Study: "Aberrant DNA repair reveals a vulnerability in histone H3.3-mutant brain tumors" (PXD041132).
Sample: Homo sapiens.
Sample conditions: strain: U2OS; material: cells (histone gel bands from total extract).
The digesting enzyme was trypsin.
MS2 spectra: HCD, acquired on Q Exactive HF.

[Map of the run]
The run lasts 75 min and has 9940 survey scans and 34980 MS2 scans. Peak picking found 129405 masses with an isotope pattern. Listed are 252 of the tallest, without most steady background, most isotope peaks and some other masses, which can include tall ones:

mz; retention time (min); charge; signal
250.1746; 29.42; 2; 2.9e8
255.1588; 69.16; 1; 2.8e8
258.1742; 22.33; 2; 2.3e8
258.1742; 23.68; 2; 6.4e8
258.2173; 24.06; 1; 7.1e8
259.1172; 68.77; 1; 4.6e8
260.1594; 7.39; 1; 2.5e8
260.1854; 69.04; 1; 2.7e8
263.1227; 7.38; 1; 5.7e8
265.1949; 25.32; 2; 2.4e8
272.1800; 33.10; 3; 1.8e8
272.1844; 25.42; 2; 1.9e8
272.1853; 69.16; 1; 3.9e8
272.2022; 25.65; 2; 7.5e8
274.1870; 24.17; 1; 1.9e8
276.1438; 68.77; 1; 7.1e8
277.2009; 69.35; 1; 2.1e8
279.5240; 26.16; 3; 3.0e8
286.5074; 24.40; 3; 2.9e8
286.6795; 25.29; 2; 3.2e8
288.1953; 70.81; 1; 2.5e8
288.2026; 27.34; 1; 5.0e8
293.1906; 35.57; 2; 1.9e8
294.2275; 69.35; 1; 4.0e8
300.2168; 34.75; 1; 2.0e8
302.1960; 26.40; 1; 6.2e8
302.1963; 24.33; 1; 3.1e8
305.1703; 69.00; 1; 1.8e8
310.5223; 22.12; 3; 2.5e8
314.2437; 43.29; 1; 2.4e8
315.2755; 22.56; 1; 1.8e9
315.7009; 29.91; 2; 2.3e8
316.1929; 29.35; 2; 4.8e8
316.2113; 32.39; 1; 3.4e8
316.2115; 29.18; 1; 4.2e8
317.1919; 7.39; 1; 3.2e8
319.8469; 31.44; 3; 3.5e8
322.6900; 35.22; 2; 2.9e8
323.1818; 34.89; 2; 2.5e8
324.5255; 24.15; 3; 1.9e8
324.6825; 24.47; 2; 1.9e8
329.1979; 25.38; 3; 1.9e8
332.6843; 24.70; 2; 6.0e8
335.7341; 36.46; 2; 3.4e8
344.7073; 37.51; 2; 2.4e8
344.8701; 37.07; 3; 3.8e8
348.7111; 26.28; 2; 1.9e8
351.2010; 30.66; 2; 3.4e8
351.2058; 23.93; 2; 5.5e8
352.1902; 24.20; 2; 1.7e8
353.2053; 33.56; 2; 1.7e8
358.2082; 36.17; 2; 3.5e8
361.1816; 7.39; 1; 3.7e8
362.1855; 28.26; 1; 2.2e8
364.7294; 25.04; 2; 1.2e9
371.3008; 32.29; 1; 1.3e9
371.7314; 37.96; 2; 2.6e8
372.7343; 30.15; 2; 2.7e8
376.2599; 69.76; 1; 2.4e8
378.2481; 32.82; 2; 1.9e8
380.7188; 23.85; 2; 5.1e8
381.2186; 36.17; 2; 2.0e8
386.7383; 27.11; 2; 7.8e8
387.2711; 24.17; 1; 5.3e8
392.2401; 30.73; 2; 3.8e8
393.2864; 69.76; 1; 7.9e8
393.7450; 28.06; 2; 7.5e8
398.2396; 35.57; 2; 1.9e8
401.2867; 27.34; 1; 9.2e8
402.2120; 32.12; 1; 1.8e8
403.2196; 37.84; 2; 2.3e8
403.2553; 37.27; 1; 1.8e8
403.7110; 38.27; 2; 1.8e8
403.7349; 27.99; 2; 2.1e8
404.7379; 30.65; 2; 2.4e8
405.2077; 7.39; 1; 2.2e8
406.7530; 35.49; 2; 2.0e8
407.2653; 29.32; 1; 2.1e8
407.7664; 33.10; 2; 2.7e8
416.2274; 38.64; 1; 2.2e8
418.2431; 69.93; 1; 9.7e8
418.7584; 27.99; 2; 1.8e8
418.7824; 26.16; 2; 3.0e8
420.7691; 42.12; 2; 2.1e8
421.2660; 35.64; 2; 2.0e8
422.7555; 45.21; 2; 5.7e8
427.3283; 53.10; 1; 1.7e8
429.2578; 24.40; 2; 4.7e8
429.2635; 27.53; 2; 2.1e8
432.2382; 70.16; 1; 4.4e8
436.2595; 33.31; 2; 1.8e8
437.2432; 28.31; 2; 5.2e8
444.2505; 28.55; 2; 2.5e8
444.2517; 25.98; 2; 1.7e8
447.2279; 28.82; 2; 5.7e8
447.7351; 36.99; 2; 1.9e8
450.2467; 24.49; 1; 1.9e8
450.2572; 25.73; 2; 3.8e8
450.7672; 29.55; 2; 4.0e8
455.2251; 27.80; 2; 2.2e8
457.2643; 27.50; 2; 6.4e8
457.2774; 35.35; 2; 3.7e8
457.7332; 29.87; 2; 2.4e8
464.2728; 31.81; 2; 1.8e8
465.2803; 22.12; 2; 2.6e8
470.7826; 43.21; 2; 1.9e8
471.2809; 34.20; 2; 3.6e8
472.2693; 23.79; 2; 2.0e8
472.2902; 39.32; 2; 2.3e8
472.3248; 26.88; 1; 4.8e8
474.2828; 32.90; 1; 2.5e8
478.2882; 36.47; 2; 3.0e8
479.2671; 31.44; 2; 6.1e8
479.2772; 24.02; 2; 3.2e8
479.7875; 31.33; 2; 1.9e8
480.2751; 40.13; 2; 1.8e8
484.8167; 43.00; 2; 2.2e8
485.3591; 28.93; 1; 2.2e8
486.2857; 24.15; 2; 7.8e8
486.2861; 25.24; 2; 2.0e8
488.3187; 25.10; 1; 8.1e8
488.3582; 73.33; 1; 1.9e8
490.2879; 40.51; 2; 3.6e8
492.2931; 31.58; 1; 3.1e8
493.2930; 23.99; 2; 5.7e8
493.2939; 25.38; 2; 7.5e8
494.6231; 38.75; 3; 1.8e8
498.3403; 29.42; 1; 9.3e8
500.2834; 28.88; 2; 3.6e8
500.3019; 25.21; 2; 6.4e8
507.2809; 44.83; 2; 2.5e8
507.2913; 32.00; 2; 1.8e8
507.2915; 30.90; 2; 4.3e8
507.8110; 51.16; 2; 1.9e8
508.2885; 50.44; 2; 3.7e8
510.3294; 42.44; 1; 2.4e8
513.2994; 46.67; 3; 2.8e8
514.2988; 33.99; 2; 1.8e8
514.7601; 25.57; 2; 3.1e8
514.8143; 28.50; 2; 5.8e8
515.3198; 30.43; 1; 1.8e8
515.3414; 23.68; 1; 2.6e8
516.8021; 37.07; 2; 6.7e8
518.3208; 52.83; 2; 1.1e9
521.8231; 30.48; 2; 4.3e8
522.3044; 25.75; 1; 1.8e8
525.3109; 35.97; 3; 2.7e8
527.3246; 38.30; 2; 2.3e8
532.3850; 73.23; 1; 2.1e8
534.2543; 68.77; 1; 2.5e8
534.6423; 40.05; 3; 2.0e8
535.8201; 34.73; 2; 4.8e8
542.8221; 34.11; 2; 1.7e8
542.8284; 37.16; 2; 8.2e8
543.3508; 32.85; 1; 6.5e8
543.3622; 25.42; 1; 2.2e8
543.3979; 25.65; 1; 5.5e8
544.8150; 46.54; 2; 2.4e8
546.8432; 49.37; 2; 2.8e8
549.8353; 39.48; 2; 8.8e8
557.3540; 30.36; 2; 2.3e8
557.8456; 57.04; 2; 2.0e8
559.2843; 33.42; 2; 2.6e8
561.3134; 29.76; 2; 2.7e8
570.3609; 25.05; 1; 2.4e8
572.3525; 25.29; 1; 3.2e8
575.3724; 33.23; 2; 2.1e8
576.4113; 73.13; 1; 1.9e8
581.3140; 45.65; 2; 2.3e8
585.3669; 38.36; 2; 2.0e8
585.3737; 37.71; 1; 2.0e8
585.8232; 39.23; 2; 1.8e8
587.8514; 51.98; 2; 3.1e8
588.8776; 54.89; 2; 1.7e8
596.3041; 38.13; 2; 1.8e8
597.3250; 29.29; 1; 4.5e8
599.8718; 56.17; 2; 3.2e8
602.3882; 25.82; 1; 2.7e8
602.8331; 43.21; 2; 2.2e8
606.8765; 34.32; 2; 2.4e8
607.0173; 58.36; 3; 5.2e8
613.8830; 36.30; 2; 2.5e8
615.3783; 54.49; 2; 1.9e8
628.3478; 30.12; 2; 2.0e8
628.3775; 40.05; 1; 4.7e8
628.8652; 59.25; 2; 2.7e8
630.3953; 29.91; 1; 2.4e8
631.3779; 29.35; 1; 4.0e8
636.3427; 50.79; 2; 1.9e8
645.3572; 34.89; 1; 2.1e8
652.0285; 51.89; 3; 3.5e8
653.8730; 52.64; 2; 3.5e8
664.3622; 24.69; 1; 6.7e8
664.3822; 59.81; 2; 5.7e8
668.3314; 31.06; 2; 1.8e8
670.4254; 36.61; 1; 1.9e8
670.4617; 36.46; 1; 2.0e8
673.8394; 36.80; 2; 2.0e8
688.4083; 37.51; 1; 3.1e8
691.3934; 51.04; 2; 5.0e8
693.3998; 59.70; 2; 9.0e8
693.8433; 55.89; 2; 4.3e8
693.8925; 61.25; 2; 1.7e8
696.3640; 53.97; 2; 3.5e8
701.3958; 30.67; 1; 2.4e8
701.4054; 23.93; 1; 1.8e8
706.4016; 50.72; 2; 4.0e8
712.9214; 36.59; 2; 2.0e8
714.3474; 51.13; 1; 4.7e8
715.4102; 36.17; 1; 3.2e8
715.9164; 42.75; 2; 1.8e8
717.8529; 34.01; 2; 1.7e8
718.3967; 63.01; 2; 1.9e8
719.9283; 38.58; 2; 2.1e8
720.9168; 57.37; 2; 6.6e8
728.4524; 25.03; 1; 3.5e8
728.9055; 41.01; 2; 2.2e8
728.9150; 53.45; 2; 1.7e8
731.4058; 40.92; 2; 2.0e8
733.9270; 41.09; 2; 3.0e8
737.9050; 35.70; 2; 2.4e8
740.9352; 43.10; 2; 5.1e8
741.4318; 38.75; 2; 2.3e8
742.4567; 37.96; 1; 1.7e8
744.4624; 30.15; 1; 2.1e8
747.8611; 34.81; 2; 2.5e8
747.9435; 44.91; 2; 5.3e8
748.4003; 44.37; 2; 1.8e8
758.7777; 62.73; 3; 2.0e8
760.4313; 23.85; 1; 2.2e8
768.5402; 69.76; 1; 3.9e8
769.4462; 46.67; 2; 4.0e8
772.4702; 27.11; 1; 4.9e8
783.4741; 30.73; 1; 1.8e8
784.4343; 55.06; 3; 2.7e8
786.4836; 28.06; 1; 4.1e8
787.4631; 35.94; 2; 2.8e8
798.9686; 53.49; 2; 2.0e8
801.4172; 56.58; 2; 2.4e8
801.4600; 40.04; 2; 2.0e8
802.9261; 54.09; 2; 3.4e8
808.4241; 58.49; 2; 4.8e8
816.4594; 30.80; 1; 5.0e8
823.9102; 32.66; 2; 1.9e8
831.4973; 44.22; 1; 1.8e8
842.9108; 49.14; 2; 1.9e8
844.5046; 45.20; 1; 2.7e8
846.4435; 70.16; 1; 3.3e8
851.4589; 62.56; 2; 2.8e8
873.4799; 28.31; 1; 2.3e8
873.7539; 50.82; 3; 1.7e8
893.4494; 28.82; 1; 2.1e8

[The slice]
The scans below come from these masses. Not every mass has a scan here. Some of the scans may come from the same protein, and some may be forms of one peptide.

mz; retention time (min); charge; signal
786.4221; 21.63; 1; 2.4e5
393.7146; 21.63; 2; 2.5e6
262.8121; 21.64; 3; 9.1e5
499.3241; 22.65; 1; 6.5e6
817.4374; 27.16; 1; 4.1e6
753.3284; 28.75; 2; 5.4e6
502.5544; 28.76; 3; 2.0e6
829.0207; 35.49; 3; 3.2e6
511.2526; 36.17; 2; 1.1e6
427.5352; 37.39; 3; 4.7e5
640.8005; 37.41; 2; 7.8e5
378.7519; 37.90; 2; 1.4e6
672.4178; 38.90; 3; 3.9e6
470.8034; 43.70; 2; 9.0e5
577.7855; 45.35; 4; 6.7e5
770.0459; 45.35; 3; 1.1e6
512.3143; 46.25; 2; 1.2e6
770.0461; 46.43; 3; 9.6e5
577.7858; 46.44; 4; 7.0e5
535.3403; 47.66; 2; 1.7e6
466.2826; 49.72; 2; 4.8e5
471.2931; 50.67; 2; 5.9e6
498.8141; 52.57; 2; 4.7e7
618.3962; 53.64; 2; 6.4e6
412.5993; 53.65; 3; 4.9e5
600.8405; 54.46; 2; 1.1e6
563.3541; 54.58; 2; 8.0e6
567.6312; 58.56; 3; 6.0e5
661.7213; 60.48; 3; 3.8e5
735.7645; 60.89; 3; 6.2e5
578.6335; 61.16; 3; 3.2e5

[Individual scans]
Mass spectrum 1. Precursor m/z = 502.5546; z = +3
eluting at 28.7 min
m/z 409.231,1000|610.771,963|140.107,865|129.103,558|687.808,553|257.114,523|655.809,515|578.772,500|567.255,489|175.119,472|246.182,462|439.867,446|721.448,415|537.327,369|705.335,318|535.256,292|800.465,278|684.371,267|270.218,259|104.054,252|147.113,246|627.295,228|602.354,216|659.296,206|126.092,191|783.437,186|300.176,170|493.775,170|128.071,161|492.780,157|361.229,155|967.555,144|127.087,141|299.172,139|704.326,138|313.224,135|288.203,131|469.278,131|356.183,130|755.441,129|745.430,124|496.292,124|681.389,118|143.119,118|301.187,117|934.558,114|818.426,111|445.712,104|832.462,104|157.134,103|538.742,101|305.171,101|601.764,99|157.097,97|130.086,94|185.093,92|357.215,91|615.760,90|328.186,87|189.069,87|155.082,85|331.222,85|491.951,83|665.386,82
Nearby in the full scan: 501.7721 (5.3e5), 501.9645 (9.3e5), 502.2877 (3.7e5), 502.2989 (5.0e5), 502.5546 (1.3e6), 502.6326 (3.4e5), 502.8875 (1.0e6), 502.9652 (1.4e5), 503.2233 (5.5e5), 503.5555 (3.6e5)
Annotated peaks:
y1 175.119
y2 331.222
y7++ 445.712
y9++ 538.742
y10++ 567.255
y11++ 610.771
y12++ 659.296
y12+++ 439.867
y13++ 687.808
b2 189.069
y10-CH4SO++ 535.256
y11-CH4SO++ 578.772
y11-H2O++ 601.764
y12-CH4SO++ 627.295
y13-CH4SO++ 655.809
M immonium 104.054
ID: MGPSGGEGM(ox)EPERR 0.99
Source protein: LIM and SH3 domain protein 1 (LASP1, Q14847)

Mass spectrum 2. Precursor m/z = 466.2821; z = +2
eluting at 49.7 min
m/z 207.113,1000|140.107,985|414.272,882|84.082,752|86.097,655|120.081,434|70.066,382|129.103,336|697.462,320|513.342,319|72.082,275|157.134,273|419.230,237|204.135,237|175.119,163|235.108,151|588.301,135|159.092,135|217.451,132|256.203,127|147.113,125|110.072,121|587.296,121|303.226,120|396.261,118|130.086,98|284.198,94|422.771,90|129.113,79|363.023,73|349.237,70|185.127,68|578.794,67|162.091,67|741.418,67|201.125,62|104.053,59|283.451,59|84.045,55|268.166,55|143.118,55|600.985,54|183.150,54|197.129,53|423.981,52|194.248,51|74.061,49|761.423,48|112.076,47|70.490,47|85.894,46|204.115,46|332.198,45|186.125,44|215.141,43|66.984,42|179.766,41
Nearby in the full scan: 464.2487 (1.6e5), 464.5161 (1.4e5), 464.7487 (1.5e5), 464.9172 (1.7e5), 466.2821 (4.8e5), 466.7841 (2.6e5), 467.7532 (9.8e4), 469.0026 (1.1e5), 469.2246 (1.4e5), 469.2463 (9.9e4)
Annotated peaks:
y1 147.113
y2 204.135
y4 414.272
y5 513.342
y6 697.462
y6++ 349.237
y7++ 422.771
b2 235.108
b3 419.230
y1-H2O 129.103
y1-NH3 130.086
y2-H2O 186.125
y4-H2O 396.261
a2 207.113
internal VP 197.129
internal K(prop)V-CO 256.203
internal PLG 268.166
internal K(prop)V 284.198
internal FK(prop) 332.198
P immonium 70.066
V immonium 72.082
K-NH3 immonium 84.082
L/I immonium 86.097
F immonium 120.081
ID: SFK(prop)VPLGK 0.90
Source protein: Abasic site processing protein HMCES (HMCES, Q96FZ2)

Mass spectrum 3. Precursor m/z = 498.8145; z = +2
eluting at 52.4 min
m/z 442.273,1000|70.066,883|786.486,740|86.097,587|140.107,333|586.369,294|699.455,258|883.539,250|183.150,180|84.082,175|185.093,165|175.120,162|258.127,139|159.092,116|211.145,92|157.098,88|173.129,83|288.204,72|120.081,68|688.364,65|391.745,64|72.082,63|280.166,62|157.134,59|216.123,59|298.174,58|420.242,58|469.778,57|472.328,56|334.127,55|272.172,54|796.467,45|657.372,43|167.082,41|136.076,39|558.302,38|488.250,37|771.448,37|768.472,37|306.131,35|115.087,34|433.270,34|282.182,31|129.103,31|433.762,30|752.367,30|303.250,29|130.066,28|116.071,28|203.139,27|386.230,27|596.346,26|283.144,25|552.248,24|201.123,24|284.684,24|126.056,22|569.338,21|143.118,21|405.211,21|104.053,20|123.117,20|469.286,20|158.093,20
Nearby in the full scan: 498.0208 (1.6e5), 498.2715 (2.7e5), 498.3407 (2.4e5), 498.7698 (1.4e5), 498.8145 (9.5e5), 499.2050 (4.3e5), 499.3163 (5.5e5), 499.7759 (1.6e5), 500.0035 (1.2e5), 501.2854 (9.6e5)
Annotated peaks:
y1 175.120
y2 288.204
y3 472.328
y4 586.369
y5 699.455
y6 786.486
y7 883.539
y7++ 442.273
b2 211.145
b3 298.174
y1-NH3 158.093
y4-NH3 569.338
y6-H2O 768.472
y7-H2O++ 433.270
y7-NH3++ 433.762
b3-H2O 280.166
a2 183.150
internal PS-CO 157.098
internal PS-H2O 167.082
internal SL-CO 173.129
internal PS 185.093
internal SL 201.123
internal PSLNK(prop) 596.346
P immonium 70.066
L/I immonium 86.097
ID: LPSLNK(prop)LR 0.90
Source protein: Acidic leucine-rich nuclear phosphoprotein 32 family member E (ANP32E, Q9BTT0)

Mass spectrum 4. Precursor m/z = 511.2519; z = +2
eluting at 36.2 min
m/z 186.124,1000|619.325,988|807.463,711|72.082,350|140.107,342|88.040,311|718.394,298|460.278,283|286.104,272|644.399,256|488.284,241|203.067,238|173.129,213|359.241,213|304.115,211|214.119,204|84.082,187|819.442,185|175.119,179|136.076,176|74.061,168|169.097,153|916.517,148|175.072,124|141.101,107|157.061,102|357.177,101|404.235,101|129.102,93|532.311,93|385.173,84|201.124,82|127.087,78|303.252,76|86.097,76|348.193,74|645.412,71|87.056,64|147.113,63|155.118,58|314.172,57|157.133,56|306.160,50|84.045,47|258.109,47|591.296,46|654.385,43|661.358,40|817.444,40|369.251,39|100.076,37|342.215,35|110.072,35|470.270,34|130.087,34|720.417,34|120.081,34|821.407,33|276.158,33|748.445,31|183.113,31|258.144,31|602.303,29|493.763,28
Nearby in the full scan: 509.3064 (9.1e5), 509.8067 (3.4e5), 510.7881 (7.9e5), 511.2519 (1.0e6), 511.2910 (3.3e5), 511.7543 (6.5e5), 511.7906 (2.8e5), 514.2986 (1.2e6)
Annotated peaks:
y1 175.119
y2 359.241
y3 488.284
y4 619.325
y5 718.394
y6 819.442
b2 203.067
b3 304.115
y2-NH3 342.215
y3-H2O 470.270
y4-NH3 602.303
b3-H2O 286.104
b4-H2O 385.173
a2 175.072
V immonium 72.082
T immonium 74.061
E-H2O immonium 84.045
D immonium 88.040
ID: SDTVMEK(prop)R 0.90
Source protein: Abasic site processing protein HMCES (HMCES, Q96FZ2)

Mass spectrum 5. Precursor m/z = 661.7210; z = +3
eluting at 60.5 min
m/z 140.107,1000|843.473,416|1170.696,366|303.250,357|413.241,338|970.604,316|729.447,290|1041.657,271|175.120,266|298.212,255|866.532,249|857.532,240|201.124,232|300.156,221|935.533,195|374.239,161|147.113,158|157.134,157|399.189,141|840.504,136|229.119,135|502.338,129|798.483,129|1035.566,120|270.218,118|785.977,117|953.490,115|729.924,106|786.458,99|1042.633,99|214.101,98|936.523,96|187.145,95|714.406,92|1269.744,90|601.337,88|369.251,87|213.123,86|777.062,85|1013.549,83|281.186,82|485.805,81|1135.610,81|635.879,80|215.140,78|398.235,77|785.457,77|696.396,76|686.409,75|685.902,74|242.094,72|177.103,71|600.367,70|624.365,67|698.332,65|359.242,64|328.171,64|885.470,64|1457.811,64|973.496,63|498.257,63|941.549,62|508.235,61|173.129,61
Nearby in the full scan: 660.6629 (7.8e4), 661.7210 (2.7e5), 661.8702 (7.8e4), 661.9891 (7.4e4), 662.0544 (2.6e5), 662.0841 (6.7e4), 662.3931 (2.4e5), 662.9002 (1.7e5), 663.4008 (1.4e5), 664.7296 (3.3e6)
Annotated peaks:
y1 147.113
y3 374.239
y4 502.338
y6 729.447
y7 857.532
y8 970.604
y8++ 485.805
y9 1041.657
y10 1170.696
y11 1269.744
y12++ 685.902
y13 1457.811
y14++ 785.977
y15++ 843.473
y16++ 935.533
b2 298.212
b3 413.241
b6 714.406
b9 1013.549
y7-NH3 840.504
b2-NH3 281.186
b6-H2O 696.396
b7-H2O++ 398.235
a2 270.218
a6 686.409
internal LS-CO 173.129
internal LS 201.124
internal DL 229.119
internal K(prop)D 300.156
ID: IK(prop)DLSTVEALQNLKNLK 0.90
Source protein: Acidic leucine-rich nuclear phosphoprotein 32 family member E (ANP32E, Q9BTT0)

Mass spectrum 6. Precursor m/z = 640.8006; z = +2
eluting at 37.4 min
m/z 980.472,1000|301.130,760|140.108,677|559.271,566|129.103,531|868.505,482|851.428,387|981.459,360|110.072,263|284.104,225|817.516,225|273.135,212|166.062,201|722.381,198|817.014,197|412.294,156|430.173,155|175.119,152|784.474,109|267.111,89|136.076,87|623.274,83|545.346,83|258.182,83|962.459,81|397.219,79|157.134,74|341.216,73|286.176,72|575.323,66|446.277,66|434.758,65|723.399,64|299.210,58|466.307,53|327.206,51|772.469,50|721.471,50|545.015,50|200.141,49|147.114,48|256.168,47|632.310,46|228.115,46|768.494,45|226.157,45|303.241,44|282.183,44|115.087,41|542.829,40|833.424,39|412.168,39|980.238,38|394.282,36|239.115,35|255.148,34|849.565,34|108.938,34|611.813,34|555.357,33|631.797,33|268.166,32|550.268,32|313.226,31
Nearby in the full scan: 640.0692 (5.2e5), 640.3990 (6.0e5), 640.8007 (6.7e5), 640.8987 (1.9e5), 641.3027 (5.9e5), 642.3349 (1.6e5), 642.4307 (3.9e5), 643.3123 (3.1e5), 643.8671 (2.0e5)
Annotated peaks:
y1 175.119
y3 446.277
y4 575.323
y5 722.381
y6 851.428
y7 980.472
y8++ 559.271
b2 301.130
b3 430.173
y6-H2O 833.424
y7-H2O 962.459
y8-H2O++ 550.268
a2 273.135
prec-H2O++ 631.797
internal HE-CO 239.115
internal HE 267.111
H immonium 110.072
Y immonium 136.076
ID: YHEEFEK(prop)SR 0.90
Source protein: LIM and SH3 domain protein 1 (LASP1, Q14847)

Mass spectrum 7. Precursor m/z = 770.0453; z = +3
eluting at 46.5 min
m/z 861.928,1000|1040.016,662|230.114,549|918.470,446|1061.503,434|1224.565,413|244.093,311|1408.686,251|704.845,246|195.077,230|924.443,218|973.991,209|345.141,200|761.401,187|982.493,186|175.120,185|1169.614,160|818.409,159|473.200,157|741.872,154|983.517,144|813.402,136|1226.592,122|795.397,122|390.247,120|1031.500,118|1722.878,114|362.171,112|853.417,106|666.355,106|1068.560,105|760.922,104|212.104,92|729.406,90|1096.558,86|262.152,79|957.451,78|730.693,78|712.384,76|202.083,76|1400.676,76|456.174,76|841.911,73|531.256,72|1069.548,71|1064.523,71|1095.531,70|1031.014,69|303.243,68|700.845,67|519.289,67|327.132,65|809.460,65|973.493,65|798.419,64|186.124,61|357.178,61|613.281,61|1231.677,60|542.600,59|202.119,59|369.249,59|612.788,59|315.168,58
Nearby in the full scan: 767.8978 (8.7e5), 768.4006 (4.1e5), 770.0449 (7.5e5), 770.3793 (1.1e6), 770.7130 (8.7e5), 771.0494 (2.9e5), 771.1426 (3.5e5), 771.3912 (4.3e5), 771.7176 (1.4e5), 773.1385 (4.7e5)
Annotated peaks:
y1 175.120
y2 262.152
y3 390.247
y4 519.289
y5 666.355
y6 795.397
y7 924.443
y8 1061.503
y8++ 531.256
y9 1224.565
y9++ 612.788
y10 1408.686
y10++ 704.845
y12++ 818.409
y13++ 861.928
y14++ 918.470
y15++ 982.493
y16++ 1040.016
b2 230.114
b3 345.141
b4 473.200
y13-NH3++ 853.417
y15-H2O++ 973.493
y15-NH3++ 973.991
y16-H2O++ 1031.014
y16-NH3++ 1031.500
y17-NH3++ 1095.531
b2-H2O 212.104
b3-H2O 327.132
b4-NH3 456.174
a2 202.119
internal SN 202.083
internal QD 244.093
internal ISN 315.168
internal DQI 357.178
ID: TQDQISNIK(prop)YHEEFEKSR 0.90
Source protein: LIM and SH3 domain protein 1 (LASP1, Q14847)

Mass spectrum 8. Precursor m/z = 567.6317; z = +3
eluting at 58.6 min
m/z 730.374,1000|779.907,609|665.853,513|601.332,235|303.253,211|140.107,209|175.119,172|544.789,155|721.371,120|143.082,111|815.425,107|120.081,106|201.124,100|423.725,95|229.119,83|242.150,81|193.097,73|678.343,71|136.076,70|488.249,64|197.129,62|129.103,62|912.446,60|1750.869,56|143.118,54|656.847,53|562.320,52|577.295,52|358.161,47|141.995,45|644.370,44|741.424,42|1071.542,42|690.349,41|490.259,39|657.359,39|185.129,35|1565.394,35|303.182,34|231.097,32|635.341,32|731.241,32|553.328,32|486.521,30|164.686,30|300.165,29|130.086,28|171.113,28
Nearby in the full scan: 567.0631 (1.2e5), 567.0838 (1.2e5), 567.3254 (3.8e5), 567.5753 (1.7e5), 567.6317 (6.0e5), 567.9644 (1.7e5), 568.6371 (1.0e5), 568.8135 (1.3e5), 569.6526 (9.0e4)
Annotated peaks:
y1 175.119
y4 490.259
y6 690.349
y7++ 423.725
y8++ 488.249
y9++ 544.789
y10++ 601.332
y11++ 665.853
y12++ 730.374
y13++ 779.907
y14++ 815.425
b2 143.082
b3 242.150
y9-NH3 1071.542
y11-H2O++ 656.847
y12-H2O++ 721.371
internal AV-CO 143.118
internal AV 171.113
internal VE-CO 201.124
internal VE 229.119
internal VEE 358.161
ID: AAVEELLERAESVER 0.99
Source protein: Tubulin-specific chaperone C (TBCC, Q15814)

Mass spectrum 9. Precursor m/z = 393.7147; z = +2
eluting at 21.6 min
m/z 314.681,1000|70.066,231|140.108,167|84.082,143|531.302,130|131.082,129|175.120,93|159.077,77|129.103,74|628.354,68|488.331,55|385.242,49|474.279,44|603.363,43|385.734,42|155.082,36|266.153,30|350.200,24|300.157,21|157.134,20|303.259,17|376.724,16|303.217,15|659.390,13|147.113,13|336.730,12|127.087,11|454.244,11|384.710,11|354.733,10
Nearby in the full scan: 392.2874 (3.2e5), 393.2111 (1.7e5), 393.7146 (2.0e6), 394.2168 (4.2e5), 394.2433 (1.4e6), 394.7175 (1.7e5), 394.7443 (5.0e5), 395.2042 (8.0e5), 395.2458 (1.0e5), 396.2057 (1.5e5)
Annotated peaks:
y1 175.120
y2 303.217
y5 474.279
y6 531.302
y6++ 266.153
y7 628.354
y7++ 314.681
y8++ 350.200
b2 159.077
a2 131.082
prec-H2O++ 384.710
internal PG-CO 127.087
internal PG 155.082
internal PGGGGK 454.244
P immonium 70.066
K-NH3 immonium 84.082
ID: SAPGGGGKR 0.99
Source protein: LIM and SH3 domain protein 1 (LASP1, Q14847)

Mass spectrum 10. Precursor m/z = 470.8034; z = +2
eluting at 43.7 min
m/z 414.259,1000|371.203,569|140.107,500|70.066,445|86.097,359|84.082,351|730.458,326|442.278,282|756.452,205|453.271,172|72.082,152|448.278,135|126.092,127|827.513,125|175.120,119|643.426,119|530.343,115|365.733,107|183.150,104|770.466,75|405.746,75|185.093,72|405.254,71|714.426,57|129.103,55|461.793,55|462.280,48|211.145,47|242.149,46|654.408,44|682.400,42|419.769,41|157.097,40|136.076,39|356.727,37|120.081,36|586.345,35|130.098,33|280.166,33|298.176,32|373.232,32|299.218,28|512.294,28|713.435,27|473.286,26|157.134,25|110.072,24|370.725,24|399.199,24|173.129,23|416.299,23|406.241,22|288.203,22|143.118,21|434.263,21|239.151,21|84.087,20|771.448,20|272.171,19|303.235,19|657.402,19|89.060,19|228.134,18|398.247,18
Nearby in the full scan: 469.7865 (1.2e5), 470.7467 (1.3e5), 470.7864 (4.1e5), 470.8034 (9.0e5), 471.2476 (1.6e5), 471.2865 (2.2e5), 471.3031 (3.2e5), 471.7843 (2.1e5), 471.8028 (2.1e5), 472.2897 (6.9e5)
Against scan 3, this peptide measures about 56.02 Da lighter. The peaks in common include scan 3's b2, b3, y1 and y2. Moved by the same mass: scan 3's y3 to 416.299, y4 to 530.343, y5 to 643.426, y6 to 730.458, y7 to 827.513.
Annotated peaks:
y1 175.120
y2 288.203
y3 416.299
y4 530.343
y5 643.426
y6 730.458
y6++ 365.733
y7 827.513
y7++ 414.259
b2 211.145
b3 298.176
y6-NH3 713.435
y6-H2O++ 356.727
y7-H2O++ 405.254
y7-NH3++ 405.746
b3-H2O 280.166
a2 183.150
prec-H2O++ 461.793
internal PS-CO 157.097
internal PS 185.093
internal LN 228.134
P immonium 70.066
K-NH3 immonium 84.082
L/I immonium 86.097
ID: LPSLNKLR 0.90
Source protein: Acidic leucine-rich nuclear phosphoprotein 32 family member E (ANP32E, Q9BTT0)

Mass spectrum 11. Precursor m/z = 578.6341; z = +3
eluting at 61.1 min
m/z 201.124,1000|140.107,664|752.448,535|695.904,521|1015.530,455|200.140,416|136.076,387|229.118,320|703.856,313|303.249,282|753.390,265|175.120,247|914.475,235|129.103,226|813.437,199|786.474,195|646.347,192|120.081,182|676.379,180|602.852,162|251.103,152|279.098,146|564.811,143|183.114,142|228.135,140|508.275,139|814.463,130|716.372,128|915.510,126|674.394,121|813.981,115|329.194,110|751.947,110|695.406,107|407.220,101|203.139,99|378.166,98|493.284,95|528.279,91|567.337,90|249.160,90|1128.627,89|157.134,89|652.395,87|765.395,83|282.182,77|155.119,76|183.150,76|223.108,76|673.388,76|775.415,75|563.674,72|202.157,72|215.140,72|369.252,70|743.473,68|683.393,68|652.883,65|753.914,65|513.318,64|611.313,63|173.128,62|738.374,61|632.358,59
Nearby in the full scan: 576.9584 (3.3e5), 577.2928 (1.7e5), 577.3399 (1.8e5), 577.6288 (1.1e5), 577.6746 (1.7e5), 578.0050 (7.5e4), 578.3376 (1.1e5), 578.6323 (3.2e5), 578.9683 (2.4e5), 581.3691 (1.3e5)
Annotated peaks:
y1 175.120
y3 329.194
y4 513.318
y5 676.379
y6 813.437
y6++ 407.220
y7 914.475
y8 1015.530
y8++ 508.275
y9 1128.627
y9++ 564.811
y10++ 646.347
y11++ 703.856
y12++ 753.390
b2 229.118
a2 201.124
internal VDY 378.166
Y immonium 136.076
ID: DLVDYITTHYK(prop)GPR 0.90
Source protein: Mitochondrial-processing peptidase subunit beta (PMPCB, O75439)

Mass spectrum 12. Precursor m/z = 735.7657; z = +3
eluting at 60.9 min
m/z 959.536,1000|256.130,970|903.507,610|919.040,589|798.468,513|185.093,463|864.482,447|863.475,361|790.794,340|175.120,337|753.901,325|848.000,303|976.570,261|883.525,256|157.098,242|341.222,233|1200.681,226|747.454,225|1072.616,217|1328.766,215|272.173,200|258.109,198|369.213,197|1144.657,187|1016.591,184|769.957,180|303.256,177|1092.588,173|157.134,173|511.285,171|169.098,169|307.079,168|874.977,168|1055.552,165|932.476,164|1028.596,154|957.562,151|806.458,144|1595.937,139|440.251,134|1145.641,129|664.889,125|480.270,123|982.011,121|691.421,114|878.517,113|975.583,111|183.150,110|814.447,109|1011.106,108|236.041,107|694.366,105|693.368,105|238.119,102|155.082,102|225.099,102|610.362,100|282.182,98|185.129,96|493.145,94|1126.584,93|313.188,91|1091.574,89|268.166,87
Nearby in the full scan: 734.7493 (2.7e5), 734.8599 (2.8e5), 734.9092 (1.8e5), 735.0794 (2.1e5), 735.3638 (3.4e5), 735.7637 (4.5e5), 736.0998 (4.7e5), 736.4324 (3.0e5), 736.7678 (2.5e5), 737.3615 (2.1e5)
Annotated peaks:
y1 175.120
y5 747.454
y7 959.536
y7++ 480.270
y8 1072.616
y9 1200.681
y10 1328.766
y10++ 664.889
y12++ 769.957
y13 1595.937
y13++ 798.468
y14++ 848.000
y15++ 883.525
y16++ 919.040
y17++ 975.583
y18++ 1011.106
b2 185.093
b3 256.130
b4 369.213
b5 440.251
b6 511.285
b7 610.362
b3-H2O 238.119
a2 157.098
internal GP 155.082
internal AI-CO 157.134
internal PA 169.098
internal AI 185.129
internal GPI 268.166
internal PAI 282.182
internal K(prop)Q 313.188
ID: SPAIAAVGPIKQLPDFK(prop)QIR 0.40; SPAIAAVGPIK(prop)QLPDFKQIR 0.15
Source protein: Mitochondrial-processing peptidase subunit beta (PMPCB, O75439), if the peptide is right

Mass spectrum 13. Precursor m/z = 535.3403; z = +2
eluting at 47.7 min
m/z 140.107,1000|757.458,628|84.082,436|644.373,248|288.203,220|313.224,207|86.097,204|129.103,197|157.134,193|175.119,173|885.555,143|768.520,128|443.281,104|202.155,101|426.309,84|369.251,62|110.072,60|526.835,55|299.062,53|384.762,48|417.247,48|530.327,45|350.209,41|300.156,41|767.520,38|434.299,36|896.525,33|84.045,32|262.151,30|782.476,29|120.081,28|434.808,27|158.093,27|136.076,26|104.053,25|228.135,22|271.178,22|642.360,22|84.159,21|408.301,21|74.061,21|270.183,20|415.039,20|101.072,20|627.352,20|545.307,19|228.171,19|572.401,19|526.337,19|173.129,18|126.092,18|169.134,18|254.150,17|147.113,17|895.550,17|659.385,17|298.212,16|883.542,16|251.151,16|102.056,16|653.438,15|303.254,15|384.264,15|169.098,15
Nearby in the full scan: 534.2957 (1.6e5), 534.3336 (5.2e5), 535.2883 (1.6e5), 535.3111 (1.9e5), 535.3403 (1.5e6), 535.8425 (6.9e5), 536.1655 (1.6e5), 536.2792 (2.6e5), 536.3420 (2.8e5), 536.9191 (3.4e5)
Annotated peaks: none made
ID: no confident match

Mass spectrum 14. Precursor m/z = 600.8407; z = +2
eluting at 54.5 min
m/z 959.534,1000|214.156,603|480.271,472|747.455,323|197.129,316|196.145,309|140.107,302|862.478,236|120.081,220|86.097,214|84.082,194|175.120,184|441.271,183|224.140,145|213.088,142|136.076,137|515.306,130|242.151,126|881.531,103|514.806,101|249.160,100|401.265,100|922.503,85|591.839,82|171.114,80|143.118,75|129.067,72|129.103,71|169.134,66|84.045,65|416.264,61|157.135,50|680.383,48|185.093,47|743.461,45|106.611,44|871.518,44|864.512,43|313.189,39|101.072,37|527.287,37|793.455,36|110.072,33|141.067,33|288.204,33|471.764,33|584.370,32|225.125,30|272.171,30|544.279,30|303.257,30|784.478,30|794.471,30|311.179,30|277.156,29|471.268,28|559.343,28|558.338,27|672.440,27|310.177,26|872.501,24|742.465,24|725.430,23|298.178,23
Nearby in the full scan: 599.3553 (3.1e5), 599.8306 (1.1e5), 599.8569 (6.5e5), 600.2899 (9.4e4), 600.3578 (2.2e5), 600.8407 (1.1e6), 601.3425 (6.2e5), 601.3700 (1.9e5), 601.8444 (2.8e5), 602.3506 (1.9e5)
Annotated peaks:
y1 175.120
y2 288.204
y3 416.264
y5 747.455
y6 862.478
y7 959.534
y7++ 480.271
b2 242.151
y7-H2O++ 471.268
b2-H2O 224.140
b2-NH3 225.125
a1 101.072
a2 214.156
prec-H2O++ 591.839
internal PD-CO 185.093
internal PD 213.088
internal K(prop)Q 313.189
internal PDFK(prop) 544.279
Q-NH3 immonium 84.045
L/I immonium 86.097
F immonium 120.081
ID: QLPDFK(prop)QIR 0.90
Source protein: Mitochondrial-processing peptidase subunit beta (PMPCB, O75439)

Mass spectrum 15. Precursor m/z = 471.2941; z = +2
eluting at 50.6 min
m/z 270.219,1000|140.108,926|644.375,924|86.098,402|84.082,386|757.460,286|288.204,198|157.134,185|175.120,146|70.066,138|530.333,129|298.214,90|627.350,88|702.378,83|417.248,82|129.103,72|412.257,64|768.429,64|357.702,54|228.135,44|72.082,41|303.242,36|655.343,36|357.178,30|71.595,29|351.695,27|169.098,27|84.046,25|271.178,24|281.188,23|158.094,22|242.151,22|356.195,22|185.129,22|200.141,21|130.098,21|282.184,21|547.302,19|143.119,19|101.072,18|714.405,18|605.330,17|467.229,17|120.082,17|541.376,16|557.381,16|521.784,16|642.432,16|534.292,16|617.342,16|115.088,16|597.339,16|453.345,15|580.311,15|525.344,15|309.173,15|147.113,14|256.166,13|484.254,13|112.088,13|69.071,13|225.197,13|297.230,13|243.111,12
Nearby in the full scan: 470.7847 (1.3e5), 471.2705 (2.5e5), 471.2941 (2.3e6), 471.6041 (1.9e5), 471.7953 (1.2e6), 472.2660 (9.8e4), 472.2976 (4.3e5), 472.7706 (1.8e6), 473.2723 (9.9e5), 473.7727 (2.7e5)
Annotated peaks:
y1 175.120
y2 288.204
y3 417.248
y4 530.333
y5 644.375
y6 757.460
b2 298.214
b3 412.257
b4 525.344
y1-NH3 158.094
y2-NH3 271.178
y5-NH3 627.350
b2-NH3 281.188
a1 157.134
a2 270.219
internal IN-CO 200.141
internal IN 228.135
internal NLE 357.178
E-H2O immonium 84.046
L/I immonium 86.098
R-NH3 immonium 112.088
ID: K(prop)INLELR 0.85
Source protein: Acidic leucine-rich nuclear phosphoprotein 32 family member E (ANP32E, Q9BTT0)

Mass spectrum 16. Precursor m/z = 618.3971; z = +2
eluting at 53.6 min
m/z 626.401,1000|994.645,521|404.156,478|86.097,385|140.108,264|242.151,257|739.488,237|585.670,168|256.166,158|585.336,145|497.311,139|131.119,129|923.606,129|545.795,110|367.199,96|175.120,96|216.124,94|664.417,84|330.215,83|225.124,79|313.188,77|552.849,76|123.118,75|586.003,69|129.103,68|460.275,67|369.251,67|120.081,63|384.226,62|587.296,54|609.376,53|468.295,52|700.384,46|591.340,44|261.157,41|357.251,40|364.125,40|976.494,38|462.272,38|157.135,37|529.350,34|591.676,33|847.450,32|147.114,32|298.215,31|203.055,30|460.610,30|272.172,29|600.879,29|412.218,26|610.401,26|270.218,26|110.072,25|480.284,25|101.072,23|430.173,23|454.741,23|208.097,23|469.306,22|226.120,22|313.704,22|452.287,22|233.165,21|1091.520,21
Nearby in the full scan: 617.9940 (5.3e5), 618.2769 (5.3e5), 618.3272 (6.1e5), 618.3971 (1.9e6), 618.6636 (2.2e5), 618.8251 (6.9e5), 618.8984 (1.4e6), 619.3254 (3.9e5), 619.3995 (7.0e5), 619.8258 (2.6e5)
Annotated peaks:
y1 175.120
y4 529.350
y5 626.401
y5++ 313.704
y6 739.488
y7 923.606
y8 994.645
b2 242.151
b3 313.188
b4 497.311
b5 610.401
y5-NH3 609.376
b2-NH3 225.124
b4-NH3 480.284
internal AK(prop) 256.166
internal K(prop)I-CO 270.218
internal K(prop)I 298.215
internal AK(prop)I 369.251
internal QAK(prop) 384.226
internal K(prop)IPG 452.287
L/I immonium 86.097
Q immonium 101.072
ID: IQAK(prop)IPGLK(prop)R 0.90
Source protein: Reticulon-4 (RTN4, Q9NQC3)

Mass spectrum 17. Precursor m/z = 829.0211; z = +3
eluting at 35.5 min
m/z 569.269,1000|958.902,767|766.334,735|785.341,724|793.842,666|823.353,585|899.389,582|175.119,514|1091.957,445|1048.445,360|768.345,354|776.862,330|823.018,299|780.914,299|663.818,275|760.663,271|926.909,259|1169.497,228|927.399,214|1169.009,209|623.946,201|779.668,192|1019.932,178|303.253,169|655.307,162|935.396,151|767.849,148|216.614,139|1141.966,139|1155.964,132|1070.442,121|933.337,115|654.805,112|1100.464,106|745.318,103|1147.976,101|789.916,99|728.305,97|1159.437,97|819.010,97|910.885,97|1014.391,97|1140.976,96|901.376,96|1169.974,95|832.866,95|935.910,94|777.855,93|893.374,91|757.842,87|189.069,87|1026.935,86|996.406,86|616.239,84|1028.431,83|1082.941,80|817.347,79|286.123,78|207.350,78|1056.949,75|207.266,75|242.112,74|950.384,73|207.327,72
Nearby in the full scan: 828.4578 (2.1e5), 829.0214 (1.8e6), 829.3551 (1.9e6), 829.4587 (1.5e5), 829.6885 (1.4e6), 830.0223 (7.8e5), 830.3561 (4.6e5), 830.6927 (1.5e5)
Compared with scan 1, this peptide measures about 979.40 Da heavier. Shared peaks include scan 1's b2 and y1. Moved by the same mass, divided by the ion's charge: that scan's y7++ to 935.396 (y16++ here), y9++ to 1028.431 (y18++ here), y10++ to 1056.949 (y19++ here), y11++ to 1100.464 (y20++ here), y12+++ to 766.334 (y21+++ here).
Annotated peaks:
y1 175.119
y5 569.269
y8 899.389
y11++ 663.818
y13++ 776.862
y16++ 935.396
y18++ 1028.431
y19++ 1056.949
y20++ 1100.464
y21+++ 766.334
y22+++ 785.341
b2 189.069
b3 286.123
b7 616.239
b10 933.337
b12 1159.437
b15++ 793.842
b17++ 901.376
b18++ 958.902
b22++ 1155.964
y9-H2O 996.406
y11-H2O++ 654.805
y11-NH3++ 655.307
y13-H2O++ 767.849
y13-NH3++ 768.345
y14-NH3++ 832.866
y16-NH3++ 926.909
y18-NH3++ 1019.932
y19-NH3++ 1048.445
y20-NH3++ 1091.957
y22-NH3++ 1169.009
b18-NH3++ 950.384
prec-H2O+++ 823.018
prec-NH3+++ 823.353
internal GPS 242.112
ID: MGPSGGEGMEPERRDSQDGSSYR 0.99
Source protein: LIM and SH3 domain protein 1 (LASP1, Q14847)

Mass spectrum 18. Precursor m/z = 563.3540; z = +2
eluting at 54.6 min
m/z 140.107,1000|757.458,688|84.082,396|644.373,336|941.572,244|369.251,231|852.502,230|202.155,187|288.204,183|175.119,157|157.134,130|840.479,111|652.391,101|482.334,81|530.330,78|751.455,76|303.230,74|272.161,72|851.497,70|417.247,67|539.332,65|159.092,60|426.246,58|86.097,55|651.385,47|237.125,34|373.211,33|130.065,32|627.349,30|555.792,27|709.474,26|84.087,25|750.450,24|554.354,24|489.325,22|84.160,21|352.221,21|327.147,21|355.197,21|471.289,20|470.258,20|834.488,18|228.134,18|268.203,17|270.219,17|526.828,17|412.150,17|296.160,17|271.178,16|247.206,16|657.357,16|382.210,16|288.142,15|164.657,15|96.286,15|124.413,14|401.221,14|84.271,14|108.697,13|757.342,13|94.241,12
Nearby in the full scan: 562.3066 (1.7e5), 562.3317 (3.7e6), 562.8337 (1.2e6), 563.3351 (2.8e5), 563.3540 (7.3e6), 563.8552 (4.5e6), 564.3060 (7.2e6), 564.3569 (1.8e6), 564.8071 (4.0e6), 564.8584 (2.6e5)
Compared with scan 15, this peptide measures about 184.12 Da heavier. The peaks in common include scan 15's y1, y2, y3, y4, y5 and y6. Moved by the same mass: that scan's b2 to 482.334 (b3 here).
Annotated peaks:
y1 175.119
y2 288.204
y3 417.247
y4 530.330
y5 644.373
y6 757.458
y7 941.572
y7++ 471.289
b2 369.251
b3 482.334
y2-NH3 271.178
y5-NH3 627.349
b2-NH3 352.221
a1 157.134
prec-H2O++ 554.354
internal IN 228.134
internal INLE 470.258
L/I immonium 86.097
ID: K(prop)K(prop)INLELR 0.85; (prop)-KK(prop)INLELR 0.05
Source protein: Acidic leucine-rich nuclear phosphoprotein 32 family member E (ANP32E, Q9BTT0)

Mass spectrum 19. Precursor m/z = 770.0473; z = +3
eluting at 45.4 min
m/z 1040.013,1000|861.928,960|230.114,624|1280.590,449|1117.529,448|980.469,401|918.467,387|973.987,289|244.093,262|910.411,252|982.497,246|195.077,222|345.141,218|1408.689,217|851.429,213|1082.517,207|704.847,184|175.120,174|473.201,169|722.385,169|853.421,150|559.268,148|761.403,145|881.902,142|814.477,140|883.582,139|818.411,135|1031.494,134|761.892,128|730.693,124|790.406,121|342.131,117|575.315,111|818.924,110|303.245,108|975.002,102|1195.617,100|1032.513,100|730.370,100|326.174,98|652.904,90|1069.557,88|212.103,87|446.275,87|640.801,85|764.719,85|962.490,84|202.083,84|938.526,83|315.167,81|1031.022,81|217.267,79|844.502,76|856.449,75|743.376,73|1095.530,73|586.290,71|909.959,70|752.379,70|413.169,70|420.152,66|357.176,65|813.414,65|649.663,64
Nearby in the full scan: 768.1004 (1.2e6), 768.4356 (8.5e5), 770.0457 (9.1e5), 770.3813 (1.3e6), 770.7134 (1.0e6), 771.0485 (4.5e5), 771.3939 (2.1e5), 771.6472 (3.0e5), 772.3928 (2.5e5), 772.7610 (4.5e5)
The same precursor as scan 7. A modification may sit on another residue here, which would move the fragments between the two sites. The peaks in common include scan 7's y1, y10, y10++, y12++, y13++, y14++, y15++ and y16++.
Annotated peaks:
y1 175.120
y3 446.275
y4 575.315
y5 722.385
y6 851.429
y7 980.469
y8 1117.529
y8++ 559.268
y9 1280.590
y9++ 640.801
y10 1408.689
y10++ 704.847
y12++ 818.411
y13++ 861.928
y14++ 918.467
y15++ 982.497
y16++ 1040.013
b2 230.114
b3 345.141
b4 473.201
b5 586.290
y11-H2O++ 752.379
y13-NH3++ 853.421
y14-NH3++ 909.959
y15-NH3++ 973.987
y16-NH3++ 1031.494
y17-NH3++ 1095.530
b2-H2O 212.103
internal SN 202.083
internal QD 244.093
internal ISN 315.167
internal DQI 357.176
ID: TQDQISNIKYHEEFEK(prop)SR 0.90
Source protein: LIM and SH3 domain protein 1 (LASP1, Q14847)

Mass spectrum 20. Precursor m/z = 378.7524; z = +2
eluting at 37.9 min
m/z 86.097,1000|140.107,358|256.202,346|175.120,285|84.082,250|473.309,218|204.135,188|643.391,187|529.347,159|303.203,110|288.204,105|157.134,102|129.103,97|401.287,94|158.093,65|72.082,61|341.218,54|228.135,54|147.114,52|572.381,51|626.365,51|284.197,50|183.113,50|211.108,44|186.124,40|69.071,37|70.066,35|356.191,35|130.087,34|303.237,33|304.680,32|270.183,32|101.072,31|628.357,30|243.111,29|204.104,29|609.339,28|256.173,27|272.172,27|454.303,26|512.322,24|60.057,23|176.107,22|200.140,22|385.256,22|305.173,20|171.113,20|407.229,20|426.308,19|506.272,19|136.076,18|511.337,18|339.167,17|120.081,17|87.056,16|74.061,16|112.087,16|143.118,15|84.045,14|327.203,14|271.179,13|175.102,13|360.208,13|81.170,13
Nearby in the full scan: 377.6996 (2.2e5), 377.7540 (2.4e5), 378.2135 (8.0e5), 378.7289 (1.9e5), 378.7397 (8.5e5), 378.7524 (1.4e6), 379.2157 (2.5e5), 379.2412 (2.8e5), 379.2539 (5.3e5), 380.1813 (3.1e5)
Annotated peaks:
y1 147.114
y2 204.135
y3 303.203
y5 473.309
y6 572.381
b2 284.197
b3 341.218
b4 454.303
y1-H2O 129.103
y1-NH3 130.087
y2-H2O 186.124
a1 157.134
a2 256.202
a4 426.308
internal GI-CO 143.118
internal GI 171.113
internal VGI 270.183
internal GIVG 327.203
V immonium 72.082
K-NH3 immonium 84.082
L/I immonium 86.097
ID: K(prop)VGIVGK 0.90
Source protein: Large ribosomal subunit protein eL43 (RPL37A, P61513)

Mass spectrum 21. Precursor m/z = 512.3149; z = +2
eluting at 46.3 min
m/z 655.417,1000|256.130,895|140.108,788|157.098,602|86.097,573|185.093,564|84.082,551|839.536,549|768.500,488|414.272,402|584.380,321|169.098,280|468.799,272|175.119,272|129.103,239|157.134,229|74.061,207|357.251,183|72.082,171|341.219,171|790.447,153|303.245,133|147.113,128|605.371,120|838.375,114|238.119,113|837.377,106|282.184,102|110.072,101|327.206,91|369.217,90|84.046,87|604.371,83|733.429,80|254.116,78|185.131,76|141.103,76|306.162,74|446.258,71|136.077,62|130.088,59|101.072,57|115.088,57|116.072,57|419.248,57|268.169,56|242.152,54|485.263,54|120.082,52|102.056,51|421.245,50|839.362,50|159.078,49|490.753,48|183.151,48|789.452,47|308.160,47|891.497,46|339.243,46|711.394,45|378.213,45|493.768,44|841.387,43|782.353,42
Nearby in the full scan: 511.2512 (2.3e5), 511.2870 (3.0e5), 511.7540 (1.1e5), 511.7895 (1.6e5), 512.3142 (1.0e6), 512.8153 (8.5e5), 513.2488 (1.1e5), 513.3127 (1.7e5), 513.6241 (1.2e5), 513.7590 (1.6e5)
Annotated peaks:
y1 147.113
y3 357.251
y4 414.272
y6 584.380
y7 655.417
y8 768.500
y9 839.536
y10++ 468.799
b2 185.093
b3 256.130
b4 369.217
y1-H2O 129.103
y1-NH3 130.088
y3-H2O 339.243
b3-H2O 238.119
a2 157.098
a4 341.219
internal PA-CO 141.103
internal AI-CO 157.134
internal PA 169.098
internal AI 185.131
internal AAV 242.152
internal PAI 282.184
internal AIAA 327.206
V immonium 72.082
K-NH3 immonium 84.082
L/I immonium 86.097
ID: SPAIAAVGPIK 0.99
Source protein: Mitochondrial-processing peptidase subunit beta (PMPCB, O75439)

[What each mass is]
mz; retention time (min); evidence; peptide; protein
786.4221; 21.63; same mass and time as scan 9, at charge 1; SAPGGGGKR; LASP1
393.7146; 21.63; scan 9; SAPGGGGKR; LASP1
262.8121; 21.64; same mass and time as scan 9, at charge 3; SAPGGGGKR; LASP1
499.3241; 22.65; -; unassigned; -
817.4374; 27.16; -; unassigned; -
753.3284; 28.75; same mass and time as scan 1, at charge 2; MGPSGGEGM(ox)EPERR; LASP1
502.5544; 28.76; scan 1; MGPSGGEGM(ox)EPERR; LASP1
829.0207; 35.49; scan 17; MGPSGGEGMEPERRDSQDGSSYR; LASP1
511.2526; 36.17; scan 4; SDTVMEK(prop)R; HMCES
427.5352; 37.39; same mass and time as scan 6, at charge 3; YHEEFEK(prop)SR; LASP1
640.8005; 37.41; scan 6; YHEEFEK(prop)SR; LASP1
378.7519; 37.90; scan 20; K(prop)VGIVGK; RPL37A
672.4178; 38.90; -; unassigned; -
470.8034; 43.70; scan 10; LPSLNKLR; ANP32E
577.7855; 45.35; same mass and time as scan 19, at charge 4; TQDQISNIKYHEEFEK(prop)SR; LASP1
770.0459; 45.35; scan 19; TQDQISNIKYHEEFEK(prop)SR; LASP1
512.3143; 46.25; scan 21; SPAIAAVGPIK; PMPCB
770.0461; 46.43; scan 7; TQDQISNIK(prop)YHEEFEKSR; LASP1
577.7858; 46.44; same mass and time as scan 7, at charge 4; TQDQISNIK(prop)YHEEFEKSR; LASP1
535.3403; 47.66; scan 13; unassigned; -
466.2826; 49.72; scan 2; SFK(prop)VPLGK; HMCES
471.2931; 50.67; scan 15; K(prop)INLELR; ANP32E
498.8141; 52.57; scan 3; LPSLNK(prop)LR; ANP32E
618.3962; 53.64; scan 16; IQAK(prop)IPGLK(prop)R; RTN4
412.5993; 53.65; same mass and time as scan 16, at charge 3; IQAK(prop)IPGLK(prop)R; RTN4
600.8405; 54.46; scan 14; QLPDFK(prop)QIR; PMPCB
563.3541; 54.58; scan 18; K(prop)K(prop)INLELR (site uncertain); ANP32E
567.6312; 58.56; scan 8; AAVEELLERAESVER; TBCC
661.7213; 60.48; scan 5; IK(prop)DLSTVEALQNLKNLK; ANP32E
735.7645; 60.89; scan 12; SPAIAAVGPIKQLPDFK(prop)QIR (only a guess); PMPCB, if the peptide is right
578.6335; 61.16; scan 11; DLVDYITTHYK(prop)GPR; PMPCB

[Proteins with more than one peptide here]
- Scans 1, 6, 7, 9, 17 and 19: 5 peptides of LIM and SH3 domain protein 1 (LASP1, Q14847). These scans cover residues 113-153 and 198-206 of its 261 residues.
- Scans 2 and 4: 2 peptides of Abasic site processing protein HMCES (HMCES, Q96FZ2). These scans cover residues 99-114 of its 354 residues.
- Scans 3, 5, 10, 15 and 18: 4 peptides of Acidic leucine-rich nuclear phosphoprotein 32 family member E (ANP32E, Q9BTT0). These scans cover residues 5-12, 60-67 and 100-116 of its 268 residues.
- Scans 11, 14 and 21: 3 peptides of Mitochondrial-processing peptidase subunit beta (PMPCB, O75439). These scans cover residues 225-238 and 462-481 of its 489 residues. Scan 12 may belong here too.